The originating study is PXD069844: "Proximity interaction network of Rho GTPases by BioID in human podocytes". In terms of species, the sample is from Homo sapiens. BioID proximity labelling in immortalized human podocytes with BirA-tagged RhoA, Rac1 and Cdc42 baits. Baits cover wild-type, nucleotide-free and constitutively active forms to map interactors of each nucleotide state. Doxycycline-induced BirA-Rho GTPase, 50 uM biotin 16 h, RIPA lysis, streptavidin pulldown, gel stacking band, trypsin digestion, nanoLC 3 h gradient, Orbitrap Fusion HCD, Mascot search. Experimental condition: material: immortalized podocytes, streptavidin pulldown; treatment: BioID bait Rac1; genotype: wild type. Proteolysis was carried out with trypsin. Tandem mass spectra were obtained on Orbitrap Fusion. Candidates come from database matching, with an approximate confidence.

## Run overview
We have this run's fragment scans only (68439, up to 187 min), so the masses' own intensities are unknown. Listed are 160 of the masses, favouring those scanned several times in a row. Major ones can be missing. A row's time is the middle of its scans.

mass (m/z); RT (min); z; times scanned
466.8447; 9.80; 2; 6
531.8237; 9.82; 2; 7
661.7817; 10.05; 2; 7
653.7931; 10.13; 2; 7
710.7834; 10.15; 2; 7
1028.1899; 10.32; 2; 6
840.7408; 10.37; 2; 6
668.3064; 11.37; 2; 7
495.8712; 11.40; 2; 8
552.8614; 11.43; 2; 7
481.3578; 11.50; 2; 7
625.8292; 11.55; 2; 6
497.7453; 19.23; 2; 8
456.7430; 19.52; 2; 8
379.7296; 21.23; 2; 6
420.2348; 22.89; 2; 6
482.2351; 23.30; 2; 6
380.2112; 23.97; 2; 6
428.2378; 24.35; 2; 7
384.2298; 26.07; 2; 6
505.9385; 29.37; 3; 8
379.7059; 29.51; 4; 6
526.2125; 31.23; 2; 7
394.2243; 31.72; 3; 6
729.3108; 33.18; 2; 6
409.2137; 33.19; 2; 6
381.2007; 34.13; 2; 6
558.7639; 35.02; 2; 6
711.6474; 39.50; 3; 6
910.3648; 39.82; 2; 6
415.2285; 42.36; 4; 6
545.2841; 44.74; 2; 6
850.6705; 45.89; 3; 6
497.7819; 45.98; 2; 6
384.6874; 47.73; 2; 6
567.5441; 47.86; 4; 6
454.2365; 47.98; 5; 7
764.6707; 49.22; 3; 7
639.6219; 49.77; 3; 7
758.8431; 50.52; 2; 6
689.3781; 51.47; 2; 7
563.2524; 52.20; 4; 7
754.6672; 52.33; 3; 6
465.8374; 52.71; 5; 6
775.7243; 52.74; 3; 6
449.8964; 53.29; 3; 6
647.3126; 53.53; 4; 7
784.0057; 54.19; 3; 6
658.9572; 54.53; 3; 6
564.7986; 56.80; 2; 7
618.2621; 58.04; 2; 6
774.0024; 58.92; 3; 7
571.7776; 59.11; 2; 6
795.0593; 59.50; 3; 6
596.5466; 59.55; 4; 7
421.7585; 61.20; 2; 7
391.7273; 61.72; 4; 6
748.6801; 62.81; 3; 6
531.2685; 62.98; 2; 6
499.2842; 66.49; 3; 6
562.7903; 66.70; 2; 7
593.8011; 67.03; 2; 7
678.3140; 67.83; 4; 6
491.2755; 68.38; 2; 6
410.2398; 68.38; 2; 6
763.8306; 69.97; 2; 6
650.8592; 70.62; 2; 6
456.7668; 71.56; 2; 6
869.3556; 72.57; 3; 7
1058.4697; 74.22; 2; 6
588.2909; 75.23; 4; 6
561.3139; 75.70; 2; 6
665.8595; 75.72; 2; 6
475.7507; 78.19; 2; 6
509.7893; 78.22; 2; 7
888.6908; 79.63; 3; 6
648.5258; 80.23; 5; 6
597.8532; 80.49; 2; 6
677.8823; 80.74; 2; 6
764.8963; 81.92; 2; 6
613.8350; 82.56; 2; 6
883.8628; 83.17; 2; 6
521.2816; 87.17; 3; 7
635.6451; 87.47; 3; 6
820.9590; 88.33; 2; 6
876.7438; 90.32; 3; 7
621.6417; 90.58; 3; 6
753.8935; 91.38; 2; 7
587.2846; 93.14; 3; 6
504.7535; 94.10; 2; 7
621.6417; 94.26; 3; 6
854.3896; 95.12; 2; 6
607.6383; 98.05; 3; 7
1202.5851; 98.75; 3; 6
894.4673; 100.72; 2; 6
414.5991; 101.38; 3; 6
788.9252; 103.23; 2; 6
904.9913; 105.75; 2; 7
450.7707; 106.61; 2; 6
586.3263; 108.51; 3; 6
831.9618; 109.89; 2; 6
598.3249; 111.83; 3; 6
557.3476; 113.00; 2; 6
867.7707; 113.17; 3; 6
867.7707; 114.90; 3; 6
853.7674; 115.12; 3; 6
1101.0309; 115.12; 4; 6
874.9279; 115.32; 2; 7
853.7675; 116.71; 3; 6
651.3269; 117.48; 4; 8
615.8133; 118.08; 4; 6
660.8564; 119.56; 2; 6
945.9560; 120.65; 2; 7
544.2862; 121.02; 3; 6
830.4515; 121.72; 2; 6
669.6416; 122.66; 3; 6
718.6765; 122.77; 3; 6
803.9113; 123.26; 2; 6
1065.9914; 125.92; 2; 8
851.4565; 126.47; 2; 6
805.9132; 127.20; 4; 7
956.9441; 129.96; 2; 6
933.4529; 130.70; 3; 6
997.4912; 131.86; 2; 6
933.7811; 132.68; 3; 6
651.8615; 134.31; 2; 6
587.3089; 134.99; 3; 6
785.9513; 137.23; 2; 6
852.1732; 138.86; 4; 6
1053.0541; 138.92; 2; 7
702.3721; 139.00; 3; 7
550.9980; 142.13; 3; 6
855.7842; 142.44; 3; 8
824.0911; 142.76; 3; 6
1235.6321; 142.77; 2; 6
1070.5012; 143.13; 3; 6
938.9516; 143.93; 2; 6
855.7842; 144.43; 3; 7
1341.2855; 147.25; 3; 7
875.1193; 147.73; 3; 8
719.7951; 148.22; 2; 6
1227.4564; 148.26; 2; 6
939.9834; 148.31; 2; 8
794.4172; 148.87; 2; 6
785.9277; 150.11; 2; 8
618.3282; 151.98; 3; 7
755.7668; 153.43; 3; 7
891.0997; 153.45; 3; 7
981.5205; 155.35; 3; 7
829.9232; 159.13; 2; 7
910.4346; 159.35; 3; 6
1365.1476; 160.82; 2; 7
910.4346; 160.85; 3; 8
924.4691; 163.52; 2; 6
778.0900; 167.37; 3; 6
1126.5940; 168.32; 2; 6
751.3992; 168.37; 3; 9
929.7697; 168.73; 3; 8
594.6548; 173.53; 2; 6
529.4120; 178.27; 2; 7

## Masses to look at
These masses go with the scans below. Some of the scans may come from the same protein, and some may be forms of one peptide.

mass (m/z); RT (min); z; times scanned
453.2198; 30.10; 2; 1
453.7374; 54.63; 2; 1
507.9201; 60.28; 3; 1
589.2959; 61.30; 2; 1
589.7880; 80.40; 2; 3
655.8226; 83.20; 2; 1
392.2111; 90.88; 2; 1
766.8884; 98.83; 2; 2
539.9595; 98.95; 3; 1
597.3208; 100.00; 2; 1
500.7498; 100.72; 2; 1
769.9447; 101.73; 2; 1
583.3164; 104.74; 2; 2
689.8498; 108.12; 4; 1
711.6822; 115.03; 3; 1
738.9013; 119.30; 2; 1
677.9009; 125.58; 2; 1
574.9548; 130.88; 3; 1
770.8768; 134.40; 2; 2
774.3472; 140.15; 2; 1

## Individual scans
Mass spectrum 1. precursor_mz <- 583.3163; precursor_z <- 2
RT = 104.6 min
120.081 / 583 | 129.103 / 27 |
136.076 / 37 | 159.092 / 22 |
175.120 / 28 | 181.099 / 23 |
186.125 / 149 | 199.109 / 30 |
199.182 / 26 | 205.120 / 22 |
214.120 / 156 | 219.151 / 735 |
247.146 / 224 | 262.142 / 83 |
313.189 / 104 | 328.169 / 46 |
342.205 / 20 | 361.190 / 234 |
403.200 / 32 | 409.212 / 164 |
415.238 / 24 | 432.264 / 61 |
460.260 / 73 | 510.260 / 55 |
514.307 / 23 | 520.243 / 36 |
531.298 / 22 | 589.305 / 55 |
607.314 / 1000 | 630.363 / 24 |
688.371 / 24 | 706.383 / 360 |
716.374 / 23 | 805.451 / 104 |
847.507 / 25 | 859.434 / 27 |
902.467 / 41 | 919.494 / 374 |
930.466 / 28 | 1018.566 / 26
Candidate: none found

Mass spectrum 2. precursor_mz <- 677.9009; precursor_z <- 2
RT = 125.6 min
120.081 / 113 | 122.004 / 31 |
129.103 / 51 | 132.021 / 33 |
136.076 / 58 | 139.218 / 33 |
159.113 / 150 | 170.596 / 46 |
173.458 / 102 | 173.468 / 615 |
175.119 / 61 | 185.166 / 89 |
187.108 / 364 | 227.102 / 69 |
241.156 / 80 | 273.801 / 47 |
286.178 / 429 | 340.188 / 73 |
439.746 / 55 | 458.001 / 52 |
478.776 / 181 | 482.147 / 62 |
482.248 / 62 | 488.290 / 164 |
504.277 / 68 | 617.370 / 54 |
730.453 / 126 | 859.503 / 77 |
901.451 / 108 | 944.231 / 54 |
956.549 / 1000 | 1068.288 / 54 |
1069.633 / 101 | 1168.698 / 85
Candidate: SVVLPELIELSR
Est. probability: 0.99
Identified fragments: a(2) = 159.11, y(1) = 175.12, b(2) = 187.11, int(PE) = 227.10, b(3) = 286.18, int(LPE) = 340.19, y(8)++ = 478.78, y(4) = 504.28, y(5) = 617.37, y(6) = 730.45, y(7) = 859.50, y(8) = 956.55, y(9) = 1069.63, y(10) = 1168.70

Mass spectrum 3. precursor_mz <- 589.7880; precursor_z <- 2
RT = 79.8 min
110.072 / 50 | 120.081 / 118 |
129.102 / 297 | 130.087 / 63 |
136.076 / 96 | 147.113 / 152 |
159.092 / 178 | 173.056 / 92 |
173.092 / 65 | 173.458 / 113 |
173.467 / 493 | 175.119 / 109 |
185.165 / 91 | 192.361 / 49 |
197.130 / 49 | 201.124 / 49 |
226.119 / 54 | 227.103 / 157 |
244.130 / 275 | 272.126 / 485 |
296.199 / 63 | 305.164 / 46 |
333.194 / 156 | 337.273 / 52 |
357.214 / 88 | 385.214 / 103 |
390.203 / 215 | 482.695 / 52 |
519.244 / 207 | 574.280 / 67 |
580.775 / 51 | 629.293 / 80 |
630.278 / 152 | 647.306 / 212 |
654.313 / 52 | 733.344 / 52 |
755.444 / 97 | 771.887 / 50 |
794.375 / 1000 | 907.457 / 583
Candidate: N[Deamidated]GVIFQEGGEK
Est. probability: 0.98
Identified fragments: imm F = 120.08, y(1)-H2O = 129.10, y(1)-NH3 = 130.09, y(1) = 147.11, b(2) = 173.06, a(3) = 244.13, b(3) = 272.13, a(4) = 357.21, b(4) = 385.21, y(4) = 390.20, y(5) = 519.24, precursor-H2O++ = 580.78, y(6)-H2O = 629.29, y(6)-NH3 = 630.28, y(6) = 647.31, y(7) = 794.38, y(8) = 907.46

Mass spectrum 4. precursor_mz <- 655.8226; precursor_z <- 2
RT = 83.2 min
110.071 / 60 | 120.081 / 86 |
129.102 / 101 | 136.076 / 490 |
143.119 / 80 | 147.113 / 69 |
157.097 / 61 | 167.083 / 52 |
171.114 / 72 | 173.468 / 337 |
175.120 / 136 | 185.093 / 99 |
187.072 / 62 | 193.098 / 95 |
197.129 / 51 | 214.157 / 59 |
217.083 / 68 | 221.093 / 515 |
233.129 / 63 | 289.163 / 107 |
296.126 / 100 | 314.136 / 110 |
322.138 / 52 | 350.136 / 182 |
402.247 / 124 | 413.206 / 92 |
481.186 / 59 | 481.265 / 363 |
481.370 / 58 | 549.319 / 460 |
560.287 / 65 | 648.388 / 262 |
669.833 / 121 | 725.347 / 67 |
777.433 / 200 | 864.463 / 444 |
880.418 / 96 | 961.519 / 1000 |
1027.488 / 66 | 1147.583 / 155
Candidate: YGEPSEVFINR
Est. probability: 0.99
Identified fragments: imm F = 120.08, imm Y = 136.08, int(PS-CO) = 157.10, int(PS-H2O) = 167.08, y(1) = 175.12, int(PS) = 185.09, int(GE) = 187.07, a(2) = 193.10, int(SE) = 217.08, b(2) = 221.09, y(2) = 289.16, int(EPS-H2O) = 296.13, int(EPS) = 314.14, a(3) = 322.14, b(3) = 350.14, y(3) = 402.25, int(PSEV) = 413.21, y(8)++ = 481.27, y(4) = 549.32, y(5) = 648.39, y(6) = 777.43, y(7) = 864.46, y(8) = 961.52, y(10) = 1147.58

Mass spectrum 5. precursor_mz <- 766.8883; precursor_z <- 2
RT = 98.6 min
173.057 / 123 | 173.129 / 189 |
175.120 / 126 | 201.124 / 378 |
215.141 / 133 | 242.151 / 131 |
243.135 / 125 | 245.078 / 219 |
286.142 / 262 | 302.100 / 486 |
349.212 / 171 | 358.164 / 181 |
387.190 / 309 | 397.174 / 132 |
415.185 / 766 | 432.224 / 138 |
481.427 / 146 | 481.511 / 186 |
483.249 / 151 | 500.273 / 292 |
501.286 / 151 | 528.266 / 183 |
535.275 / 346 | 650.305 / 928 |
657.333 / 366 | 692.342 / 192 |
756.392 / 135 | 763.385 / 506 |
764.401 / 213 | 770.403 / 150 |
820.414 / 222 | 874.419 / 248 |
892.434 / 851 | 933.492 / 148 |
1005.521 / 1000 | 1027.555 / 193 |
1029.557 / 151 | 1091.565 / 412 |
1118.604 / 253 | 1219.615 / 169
Candidate: IGDEILEIN[Deamidated]GETTK
Est. probability: 0.99
Identified fragments: int(GD) = 173.06, int(EI-CO) = 215.14, int(EI) = 243.14, int(DE) = 245.08, b(3) = 286.14, int(GDE) = 302.10, y(3) = 349.21, int(DEI) = 358.16, a(4) = 387.19, b(4)-H2O = 397.17, b(4) = 415.19, a(5) = 500.27, b(5) = 528.27, y(5) = 535.28, y(6) = 650.31, y(7) = 763.39, b(7) = 770.40, y(8)-H2O = 874.42, y(8) = 892.43, y(9) = 1005.52, y(10) = 1118.60

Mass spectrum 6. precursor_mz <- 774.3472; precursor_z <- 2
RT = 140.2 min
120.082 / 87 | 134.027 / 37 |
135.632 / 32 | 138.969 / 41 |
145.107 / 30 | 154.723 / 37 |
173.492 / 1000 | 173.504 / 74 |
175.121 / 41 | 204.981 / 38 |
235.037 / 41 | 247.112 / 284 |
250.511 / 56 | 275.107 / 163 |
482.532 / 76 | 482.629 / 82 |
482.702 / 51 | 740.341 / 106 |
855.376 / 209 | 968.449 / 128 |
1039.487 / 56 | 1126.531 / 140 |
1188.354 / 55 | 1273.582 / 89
Candidate: C[Carboxymethyl]IFSAIDAVYC[Carboxymethyl]AR
Est. probability: 0.99
Identified fragments: imm F = 120.08, a(1) = 134.03, y(1) = 175.12, a(2) = 247.11, b(2) = 275.11, y(6) = 740.34, y(7) = 855.38, y(8) = 968.45, y(9) = 1039.49, y(10) = 1126.53, y(11) = 1273.58

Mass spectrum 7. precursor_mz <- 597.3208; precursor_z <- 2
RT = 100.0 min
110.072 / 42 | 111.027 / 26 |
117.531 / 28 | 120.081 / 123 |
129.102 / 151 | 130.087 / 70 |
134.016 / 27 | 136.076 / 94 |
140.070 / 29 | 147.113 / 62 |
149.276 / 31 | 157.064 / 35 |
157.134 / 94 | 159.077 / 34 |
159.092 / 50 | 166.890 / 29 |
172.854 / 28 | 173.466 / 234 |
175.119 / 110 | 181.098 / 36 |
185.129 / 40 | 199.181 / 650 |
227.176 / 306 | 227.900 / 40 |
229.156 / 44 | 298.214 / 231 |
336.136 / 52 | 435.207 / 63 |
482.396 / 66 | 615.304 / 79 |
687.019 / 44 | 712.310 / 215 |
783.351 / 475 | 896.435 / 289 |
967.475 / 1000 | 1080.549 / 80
Candidate: IIAIANYVC[Carboxymethyl]R
Est. probability: 0.99
Identified fragments: imm Y = 136.08, int(IA-CO) = 157.13, y(1) = 175.12, int(IA) = 185.13, a(2) = 199.18, b(2) = 227.18, b(3) = 298.21, y(2) = 336.14, y(3) = 435.21, y(5) = 712.31, y(6) = 783.35, y(7) = 896.44, y(8) = 967.48, y(9) = 1080.55

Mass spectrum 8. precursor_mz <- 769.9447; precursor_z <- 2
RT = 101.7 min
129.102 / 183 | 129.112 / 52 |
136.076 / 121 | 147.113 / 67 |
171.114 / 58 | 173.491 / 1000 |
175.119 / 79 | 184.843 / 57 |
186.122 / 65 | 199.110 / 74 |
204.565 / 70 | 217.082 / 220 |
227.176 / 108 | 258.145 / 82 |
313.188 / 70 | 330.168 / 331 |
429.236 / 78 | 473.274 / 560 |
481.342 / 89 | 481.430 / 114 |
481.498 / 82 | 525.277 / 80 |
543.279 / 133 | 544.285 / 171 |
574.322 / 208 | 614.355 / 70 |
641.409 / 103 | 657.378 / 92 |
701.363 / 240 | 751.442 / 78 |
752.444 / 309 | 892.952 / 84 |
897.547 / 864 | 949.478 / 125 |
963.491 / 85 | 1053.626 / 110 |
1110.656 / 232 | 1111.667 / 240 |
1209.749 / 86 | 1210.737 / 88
Candidate: TDIVGGVPIITPTQK
Est. probability: 0.99
Identified fragments: y(1)-H2O = 129.10, y(1) = 147.11, int(TP-CO) = 171.11, int(TP) = 199.11, b(2) = 217.08, int(II) = 227.18, y(2)-NH3 = 258.15, int(VGGV) = 313.19, b(3) = 330.17, b(4) = 429.24, y(4) = 473.27, b(6) = 543.28, y(5) = 574.32, y(8) = 897.55, y(10) = 1053.63, y(11) = 1110.66, y(11) M+1 = 1111.67

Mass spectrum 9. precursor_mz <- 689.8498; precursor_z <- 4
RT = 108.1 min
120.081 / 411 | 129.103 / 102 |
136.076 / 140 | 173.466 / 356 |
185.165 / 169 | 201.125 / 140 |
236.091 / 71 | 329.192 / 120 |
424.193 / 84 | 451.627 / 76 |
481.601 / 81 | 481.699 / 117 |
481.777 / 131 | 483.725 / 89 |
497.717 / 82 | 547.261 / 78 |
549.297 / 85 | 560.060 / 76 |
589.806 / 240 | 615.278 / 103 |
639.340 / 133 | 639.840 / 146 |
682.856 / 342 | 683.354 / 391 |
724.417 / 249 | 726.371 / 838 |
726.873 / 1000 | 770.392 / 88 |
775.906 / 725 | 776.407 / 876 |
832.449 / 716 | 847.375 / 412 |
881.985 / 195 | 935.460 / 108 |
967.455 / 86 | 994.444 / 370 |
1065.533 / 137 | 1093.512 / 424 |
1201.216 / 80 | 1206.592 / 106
Candidate: RGENEGFGFVIVSSVSRPEAGTTFGR
Est. probability: 0.90
Identified fragments: imm F = 120.08, b(8)++ = 424.19, b(10)++ = 547.26, y(11)++ = 589.81, y(12)++ = 639.34, y(12)++ M+1 = 639.84, y(13)++ = 682.86, b(19)+++ = 683.35, y(14)++ = 726.37, y(14)++ M+1 = 726.87, y(15)++ = 775.91, y(15)++ M+1 = 776.41, y(16)++ = 832.45, b(8) = 847.38, y(17)++ = 881.99, y(9) = 935.46, b(9) = 994.44, b(10) = 1093.51, b(11) = 1206.59

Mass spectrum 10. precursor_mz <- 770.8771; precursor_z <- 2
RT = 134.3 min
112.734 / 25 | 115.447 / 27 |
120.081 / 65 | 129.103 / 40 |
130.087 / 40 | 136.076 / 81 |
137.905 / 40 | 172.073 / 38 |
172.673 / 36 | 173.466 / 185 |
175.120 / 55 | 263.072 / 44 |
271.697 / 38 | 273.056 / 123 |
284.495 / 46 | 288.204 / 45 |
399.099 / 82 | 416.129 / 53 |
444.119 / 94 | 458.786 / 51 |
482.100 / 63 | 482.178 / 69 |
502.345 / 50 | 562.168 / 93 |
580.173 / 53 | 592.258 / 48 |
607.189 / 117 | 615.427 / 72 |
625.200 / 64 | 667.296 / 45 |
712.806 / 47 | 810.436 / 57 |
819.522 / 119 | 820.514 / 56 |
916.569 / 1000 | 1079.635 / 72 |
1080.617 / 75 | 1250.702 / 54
Candidate: EC[Carboxymethyl]GNYPGFLTILR
Est. probability: 0.99
Identified fragments: imm F = 120.08, imm Y = 136.08, int(GN) = 172.07, y(1) = 175.12, a(2) = 263.07, b(2)-H2O = 273.06, y(2) = 288.20, b(4)-H2O = 444.12, y(8)++ = 458.79, y(4) = 502.35, b(5)-H2O = 607.19, y(5) = 615.43, b(5) = 625.20, y(7) = 819.52, y(8) = 916.57, y(9) = 1079.64, y(11) = 1250.70

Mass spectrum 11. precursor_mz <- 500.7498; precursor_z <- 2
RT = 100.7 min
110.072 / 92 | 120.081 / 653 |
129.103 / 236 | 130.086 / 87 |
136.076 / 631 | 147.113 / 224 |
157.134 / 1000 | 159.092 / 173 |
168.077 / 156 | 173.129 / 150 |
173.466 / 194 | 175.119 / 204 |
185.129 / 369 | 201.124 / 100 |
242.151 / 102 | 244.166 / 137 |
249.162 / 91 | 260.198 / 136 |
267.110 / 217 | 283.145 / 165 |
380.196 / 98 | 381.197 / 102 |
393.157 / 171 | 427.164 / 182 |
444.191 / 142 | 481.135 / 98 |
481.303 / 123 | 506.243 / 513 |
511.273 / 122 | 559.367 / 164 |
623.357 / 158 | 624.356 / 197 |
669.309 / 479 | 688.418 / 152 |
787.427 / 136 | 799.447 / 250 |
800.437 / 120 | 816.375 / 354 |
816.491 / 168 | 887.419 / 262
Candidate: LAFYLC[Carboxymethyl]GR
Est. probability: 0.99
Identified fragments: imm F = 120.08, imm Y = 136.08, a(2) = 157.13, y(1) = 175.12, b(2) = 185.13, y(3) = 393.16, y(4) = 506.24, y(5) = 669.31, y(6) = 816.38, y(7) = 887.42

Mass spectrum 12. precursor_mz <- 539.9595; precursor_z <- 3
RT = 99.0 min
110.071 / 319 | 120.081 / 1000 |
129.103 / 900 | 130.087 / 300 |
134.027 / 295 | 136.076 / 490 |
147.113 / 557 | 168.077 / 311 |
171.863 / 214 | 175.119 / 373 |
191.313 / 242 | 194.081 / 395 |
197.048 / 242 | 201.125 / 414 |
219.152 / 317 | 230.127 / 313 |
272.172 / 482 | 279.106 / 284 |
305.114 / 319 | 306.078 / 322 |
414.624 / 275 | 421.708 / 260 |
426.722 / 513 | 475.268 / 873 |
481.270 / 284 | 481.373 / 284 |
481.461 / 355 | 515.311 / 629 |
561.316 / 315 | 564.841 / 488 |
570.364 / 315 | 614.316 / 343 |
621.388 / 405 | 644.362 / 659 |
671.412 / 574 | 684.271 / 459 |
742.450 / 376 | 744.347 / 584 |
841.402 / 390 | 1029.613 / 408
Candidate: C[Carboxymethyl]GSALVSSLATGLKPR
Est. probability: 0.99
Identified fragments: a(1) = 134.03, y(1) = 175.12, y(2) = 272.17, b(3) = 306.08, y(10)++ = 515.31, y(11)++ = 564.84, y(5) = 570.36, y(12)++ = 621.39, y(6) = 671.41, y(7) = 742.45, y(10) = 1029.61

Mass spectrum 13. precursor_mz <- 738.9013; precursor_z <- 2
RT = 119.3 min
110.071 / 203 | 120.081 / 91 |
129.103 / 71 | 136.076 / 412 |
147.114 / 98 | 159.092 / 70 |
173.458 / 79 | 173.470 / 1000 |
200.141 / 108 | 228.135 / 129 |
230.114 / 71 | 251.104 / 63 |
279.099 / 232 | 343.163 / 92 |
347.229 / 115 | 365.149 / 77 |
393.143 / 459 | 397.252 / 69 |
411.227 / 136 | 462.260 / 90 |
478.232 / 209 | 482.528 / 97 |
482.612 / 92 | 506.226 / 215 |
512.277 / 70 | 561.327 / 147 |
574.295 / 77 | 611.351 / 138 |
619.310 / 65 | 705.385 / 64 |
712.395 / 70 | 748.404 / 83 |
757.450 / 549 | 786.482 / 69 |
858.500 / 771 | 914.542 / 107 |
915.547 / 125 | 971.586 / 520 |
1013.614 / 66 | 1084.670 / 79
Candidate: YDNLITPVVDSLK
Est. probability: 0.99
Identified fragments: y(1)-H2O = 129.10, imm Y = 136.08, y(1) = 147.11, int(NL-CO) = 200.14, int(NL) = 228.14, a(2) = 251.10, b(2) = 279.10, int(DNL) = 343.16, y(3) = 347.23, a(3) = 365.15, b(3) = 393.14, int(PVVD) = 411.23, y(4) = 462.26, a(4) = 478.23, b(4) = 506.23, y(5) = 561.33, b(5) = 619.31, y(7) = 757.45, y(8) = 858.50, y(9) = 971.59, y(10) = 1084.67

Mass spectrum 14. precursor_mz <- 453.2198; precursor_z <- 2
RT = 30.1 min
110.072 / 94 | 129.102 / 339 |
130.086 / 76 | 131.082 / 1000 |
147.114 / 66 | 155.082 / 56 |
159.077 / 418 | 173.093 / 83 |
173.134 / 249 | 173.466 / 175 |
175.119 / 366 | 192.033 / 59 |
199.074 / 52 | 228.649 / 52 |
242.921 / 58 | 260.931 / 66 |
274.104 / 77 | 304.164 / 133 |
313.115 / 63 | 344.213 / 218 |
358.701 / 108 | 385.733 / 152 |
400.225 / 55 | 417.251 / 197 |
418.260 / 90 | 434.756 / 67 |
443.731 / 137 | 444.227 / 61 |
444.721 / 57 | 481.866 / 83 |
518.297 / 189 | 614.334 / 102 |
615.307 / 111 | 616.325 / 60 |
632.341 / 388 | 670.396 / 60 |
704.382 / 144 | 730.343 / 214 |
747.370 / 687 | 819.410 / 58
Candidate: SADNTLER
Est. probability: 0.99
Identified fragments: a(2) = 131.08, b(2) = 159.08, y(1) = 175.12, b(3) = 274.10, y(2) = 304.16, y(3)-NH3 = 400.23, y(3) = 417.25, y(4) = 518.30, y(5)-H2O = 614.33, y(5)-NH3 = 615.31, y(5) = 632.34, y(6)-NH3 = 730.34, y(6) = 747.37

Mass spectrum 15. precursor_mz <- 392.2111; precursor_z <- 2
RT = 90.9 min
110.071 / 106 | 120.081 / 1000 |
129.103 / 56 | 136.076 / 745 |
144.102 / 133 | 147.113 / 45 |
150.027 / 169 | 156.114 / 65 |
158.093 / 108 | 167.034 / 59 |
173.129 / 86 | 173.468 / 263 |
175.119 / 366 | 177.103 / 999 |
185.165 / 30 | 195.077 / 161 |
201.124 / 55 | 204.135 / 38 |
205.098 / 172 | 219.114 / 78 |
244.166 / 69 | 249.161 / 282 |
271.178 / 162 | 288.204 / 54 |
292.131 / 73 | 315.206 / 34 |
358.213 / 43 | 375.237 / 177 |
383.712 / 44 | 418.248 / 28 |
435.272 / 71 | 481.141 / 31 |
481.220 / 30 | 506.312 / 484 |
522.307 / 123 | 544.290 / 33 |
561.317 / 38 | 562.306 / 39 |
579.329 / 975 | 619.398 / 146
Candidate: GFGFSLR
Est. probability: 0.98
Identified fragments: imm F = 120.08, y(1)-NH3 = 158.09, int(SL-CO) = 173.13, y(1) = 175.12, a(2) = 177.10, int(SL) = 201.12, b(2) = 205.10, y(2)-NH3 = 271.18, y(2) = 288.20, int(GFS) = 292.13, y(3)-NH3 = 358.21, y(3) = 375.24, y(4) = 522.31, y(5)-H2O = 561.32, y(5)-NH3 = 562.31, y(5) = 579.33

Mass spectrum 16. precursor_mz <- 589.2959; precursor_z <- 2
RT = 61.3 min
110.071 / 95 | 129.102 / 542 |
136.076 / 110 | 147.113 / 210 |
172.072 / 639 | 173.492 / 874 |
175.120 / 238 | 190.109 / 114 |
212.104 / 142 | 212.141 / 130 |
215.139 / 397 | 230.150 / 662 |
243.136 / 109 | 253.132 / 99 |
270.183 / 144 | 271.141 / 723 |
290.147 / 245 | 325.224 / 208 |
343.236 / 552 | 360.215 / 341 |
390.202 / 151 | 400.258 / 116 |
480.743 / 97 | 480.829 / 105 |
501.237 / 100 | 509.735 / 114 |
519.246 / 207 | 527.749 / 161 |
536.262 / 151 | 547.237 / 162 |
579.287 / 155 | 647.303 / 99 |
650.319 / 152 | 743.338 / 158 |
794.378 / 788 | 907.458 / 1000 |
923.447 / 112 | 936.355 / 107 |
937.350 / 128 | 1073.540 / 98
Compared with scan 3, the neutral mass is about 0.98 Da lighter. Shared peaks include that scan's y(1), y(4), y(5), y(6), y(7) and y(8). Moved by the same mass: that scan's b(2) to 172.07, b(3) to 271.14.
Candidate: NGVIFQEGGEK
Est. probability: 0.99
Identified fragments: y(1)-H2O = 129.10, y(1) = 147.11, b(2) = 172.07, b(3)-H2O = 253.13, int(GVI) = 270.18, b(3) = 271.14, y(4) = 390.20, y(5)-H2O = 501.24, y(5) = 519.25, y(6) = 647.30, y(7) = 794.38, y(8) = 907.46

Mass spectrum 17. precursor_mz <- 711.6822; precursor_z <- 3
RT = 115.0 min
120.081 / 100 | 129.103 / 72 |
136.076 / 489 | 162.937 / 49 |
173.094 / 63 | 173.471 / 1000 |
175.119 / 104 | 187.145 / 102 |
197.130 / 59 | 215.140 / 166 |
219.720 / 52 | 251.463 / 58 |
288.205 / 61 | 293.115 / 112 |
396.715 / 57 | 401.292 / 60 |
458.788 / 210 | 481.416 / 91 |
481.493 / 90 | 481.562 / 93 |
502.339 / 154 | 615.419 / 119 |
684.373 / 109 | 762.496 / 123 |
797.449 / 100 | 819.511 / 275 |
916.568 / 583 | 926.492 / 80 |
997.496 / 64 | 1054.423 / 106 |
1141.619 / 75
Relative to scan 10, the neutral mass is about 592.29 Da heavier. Recurring here: scan 10's y(1), y(2), y(4), y(5), y(7), y(8) and y(8)++.
Candidate: ATYEKEC[Carboxymethyl]GNYPGFLTILR
Est. probability: 0.99
Identified fragments: imm F = 120.08, imm Y = 136.08, b(2) = 173.09, y(1) = 175.12, int(LT-CO) = 187.15, int(LT-H2O) = 197.13, int(LT) = 215.14, y(2) = 288.21, int(YE) = 293.12, y(3) = 401.29, y(8)++ = 458.79, y(4) = 502.34, y(5) = 615.42, y(6) = 762.50, y(7) = 819.51, y(8) = 916.57, b(9) = 1054.42

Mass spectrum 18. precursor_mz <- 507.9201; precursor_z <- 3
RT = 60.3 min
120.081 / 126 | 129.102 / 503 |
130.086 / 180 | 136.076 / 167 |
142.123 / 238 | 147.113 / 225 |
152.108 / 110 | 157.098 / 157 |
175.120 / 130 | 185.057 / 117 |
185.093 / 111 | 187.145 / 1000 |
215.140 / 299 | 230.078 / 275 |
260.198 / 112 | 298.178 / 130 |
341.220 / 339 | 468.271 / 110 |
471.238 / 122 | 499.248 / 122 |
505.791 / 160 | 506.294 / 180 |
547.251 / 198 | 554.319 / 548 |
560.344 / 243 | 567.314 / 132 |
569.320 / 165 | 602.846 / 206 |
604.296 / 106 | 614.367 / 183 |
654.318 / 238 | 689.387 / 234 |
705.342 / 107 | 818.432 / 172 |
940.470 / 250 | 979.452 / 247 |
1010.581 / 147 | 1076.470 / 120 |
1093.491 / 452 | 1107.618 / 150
Candidate: LTTINC[Carboxymethyl]EEGDKLK
Est. probability: 0.99
Identified fragments: y(1)-H2O = 129.10, y(1)-NH3 = 130.09, y(1) = 147.11, a(2) = 187.15, b(2) = 215.14, y(2) = 260.20, b(3)-H2O = 298.18, y(9)++ = 547.25, y(5) = 560.34, y(11)++ = 654.32, y(6) = 689.39, y(7) = 818.43, y(8) = 979.45, y(9)-NH3 = 1076.47, y(9) = 1093.49

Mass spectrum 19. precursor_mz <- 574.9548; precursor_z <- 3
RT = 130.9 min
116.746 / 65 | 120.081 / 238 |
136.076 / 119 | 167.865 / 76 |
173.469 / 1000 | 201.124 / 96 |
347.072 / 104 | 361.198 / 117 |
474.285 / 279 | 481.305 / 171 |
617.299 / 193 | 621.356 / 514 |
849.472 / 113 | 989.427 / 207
Candidate: LPDYQEQDIFLWR
Est. probability: 0.50
Could also be: IPDYQEQDIFLWR - 0.50
The I/L forms fit the peaks equally well.
Identified fragments for the first candidate: imm F = 120.08, imm Y = 136.08, y(2) = 361.20, y(3) = 474.29, b(5) = 617.30, y(4) = 621.36, y(6) = 849.47, b(8) = 989.43

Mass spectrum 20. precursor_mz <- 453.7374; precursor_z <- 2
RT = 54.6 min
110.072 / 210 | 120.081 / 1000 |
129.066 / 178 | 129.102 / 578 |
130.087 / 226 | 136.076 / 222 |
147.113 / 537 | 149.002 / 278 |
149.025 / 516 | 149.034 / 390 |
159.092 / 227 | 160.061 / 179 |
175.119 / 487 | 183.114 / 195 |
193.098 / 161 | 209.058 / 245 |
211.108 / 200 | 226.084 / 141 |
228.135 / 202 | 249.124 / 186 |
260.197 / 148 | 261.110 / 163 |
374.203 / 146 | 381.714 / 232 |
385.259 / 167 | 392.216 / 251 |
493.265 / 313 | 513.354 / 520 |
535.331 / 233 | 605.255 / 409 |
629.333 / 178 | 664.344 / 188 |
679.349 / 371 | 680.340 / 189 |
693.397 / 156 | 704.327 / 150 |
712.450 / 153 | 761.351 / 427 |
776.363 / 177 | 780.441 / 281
Candidate: LNWTGTSK
Est. probability: 0.85
Identified fragments: y(1)-H2O = 129.10, y(1)-NH3 = 130.09, y(1) = 147.11, imm W = 159.09, b(2)-NH3 = 211.11, b(2) = 228.14, y(4)-H2O = 374.20, y(4) = 392.22, y(5) = 493.27, y(6) = 679.35, y(7)-NH3 = 776.36

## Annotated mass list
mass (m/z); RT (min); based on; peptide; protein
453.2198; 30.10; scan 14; SADNTLER; MAGI1
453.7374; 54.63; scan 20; LNWTGTSK; AHSA1
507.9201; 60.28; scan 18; LTTINC[Carboxymethyl]EEGDKLK; IFI16
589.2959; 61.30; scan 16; NGVIFQEGGEK; THOC2
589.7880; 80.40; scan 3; N[Deamidated]GVIFQEGGEK; THOC2
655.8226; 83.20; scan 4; YGEPSEVFINR; PSPC1
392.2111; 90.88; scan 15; GFGFSLR; MAGI1 (or a close relative)
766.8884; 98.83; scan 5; IGDEILEIN[Deamidated]GETTK; MAGI1
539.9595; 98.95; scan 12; C[Carboxymethyl]GSALVSSLATGLKPR; CWF19L1
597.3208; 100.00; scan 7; IIAIANYVC[Carboxymethyl]R; IFI16
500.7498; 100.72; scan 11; LAFYLC[Carboxymethyl]GR; GIT2 (or a close relative)
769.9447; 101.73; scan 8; TDIVGGVPIITPTQK; PLEKHA1
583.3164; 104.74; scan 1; unassigned; -
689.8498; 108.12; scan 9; RGENEGFGFVIVSSVSRPEAGTTFGR; a variant or close relative of MAGI1
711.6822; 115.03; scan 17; ATYEKEC[Carboxymethyl]GNYPGFLTILR; THOC2
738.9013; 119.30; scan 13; YDNLITPVVDSLK; THOC2
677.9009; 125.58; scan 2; SVVLPELIELSR; PPP4R4
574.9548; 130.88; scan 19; LPDYQEQDIFLWR (I or L uncertain); MAGI1
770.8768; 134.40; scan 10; EC[Carboxymethyl]GNYPGFLTILR; THOC2
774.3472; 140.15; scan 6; C[Carboxymethyl]IFSAIDAVYC[Carboxymethyl]AR; THOC2

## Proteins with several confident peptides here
- Scans 3, 6, 10, 13, 16 and 17: 5 peptides of THO complex subunit 2 (THOC2, Q8NI27). These scans cover residues 590-602, 751-761, 986-998 and 1058-1075 of its 1593 residues.
- Scans 5, 9, 14, 15 and 19: 5 peptides of Membrane-associated guanylate kinase, WW and PDZ domain-containing protein 1 (MAGI1, Q96QZ7) or of its close relatives.
- Scans 7 and 18: 2 peptides of Gamma-interferon-inducible protein 16 (IFI16, Q16666). These scans cover residues 629-638 and 722-734 of its 785 residues.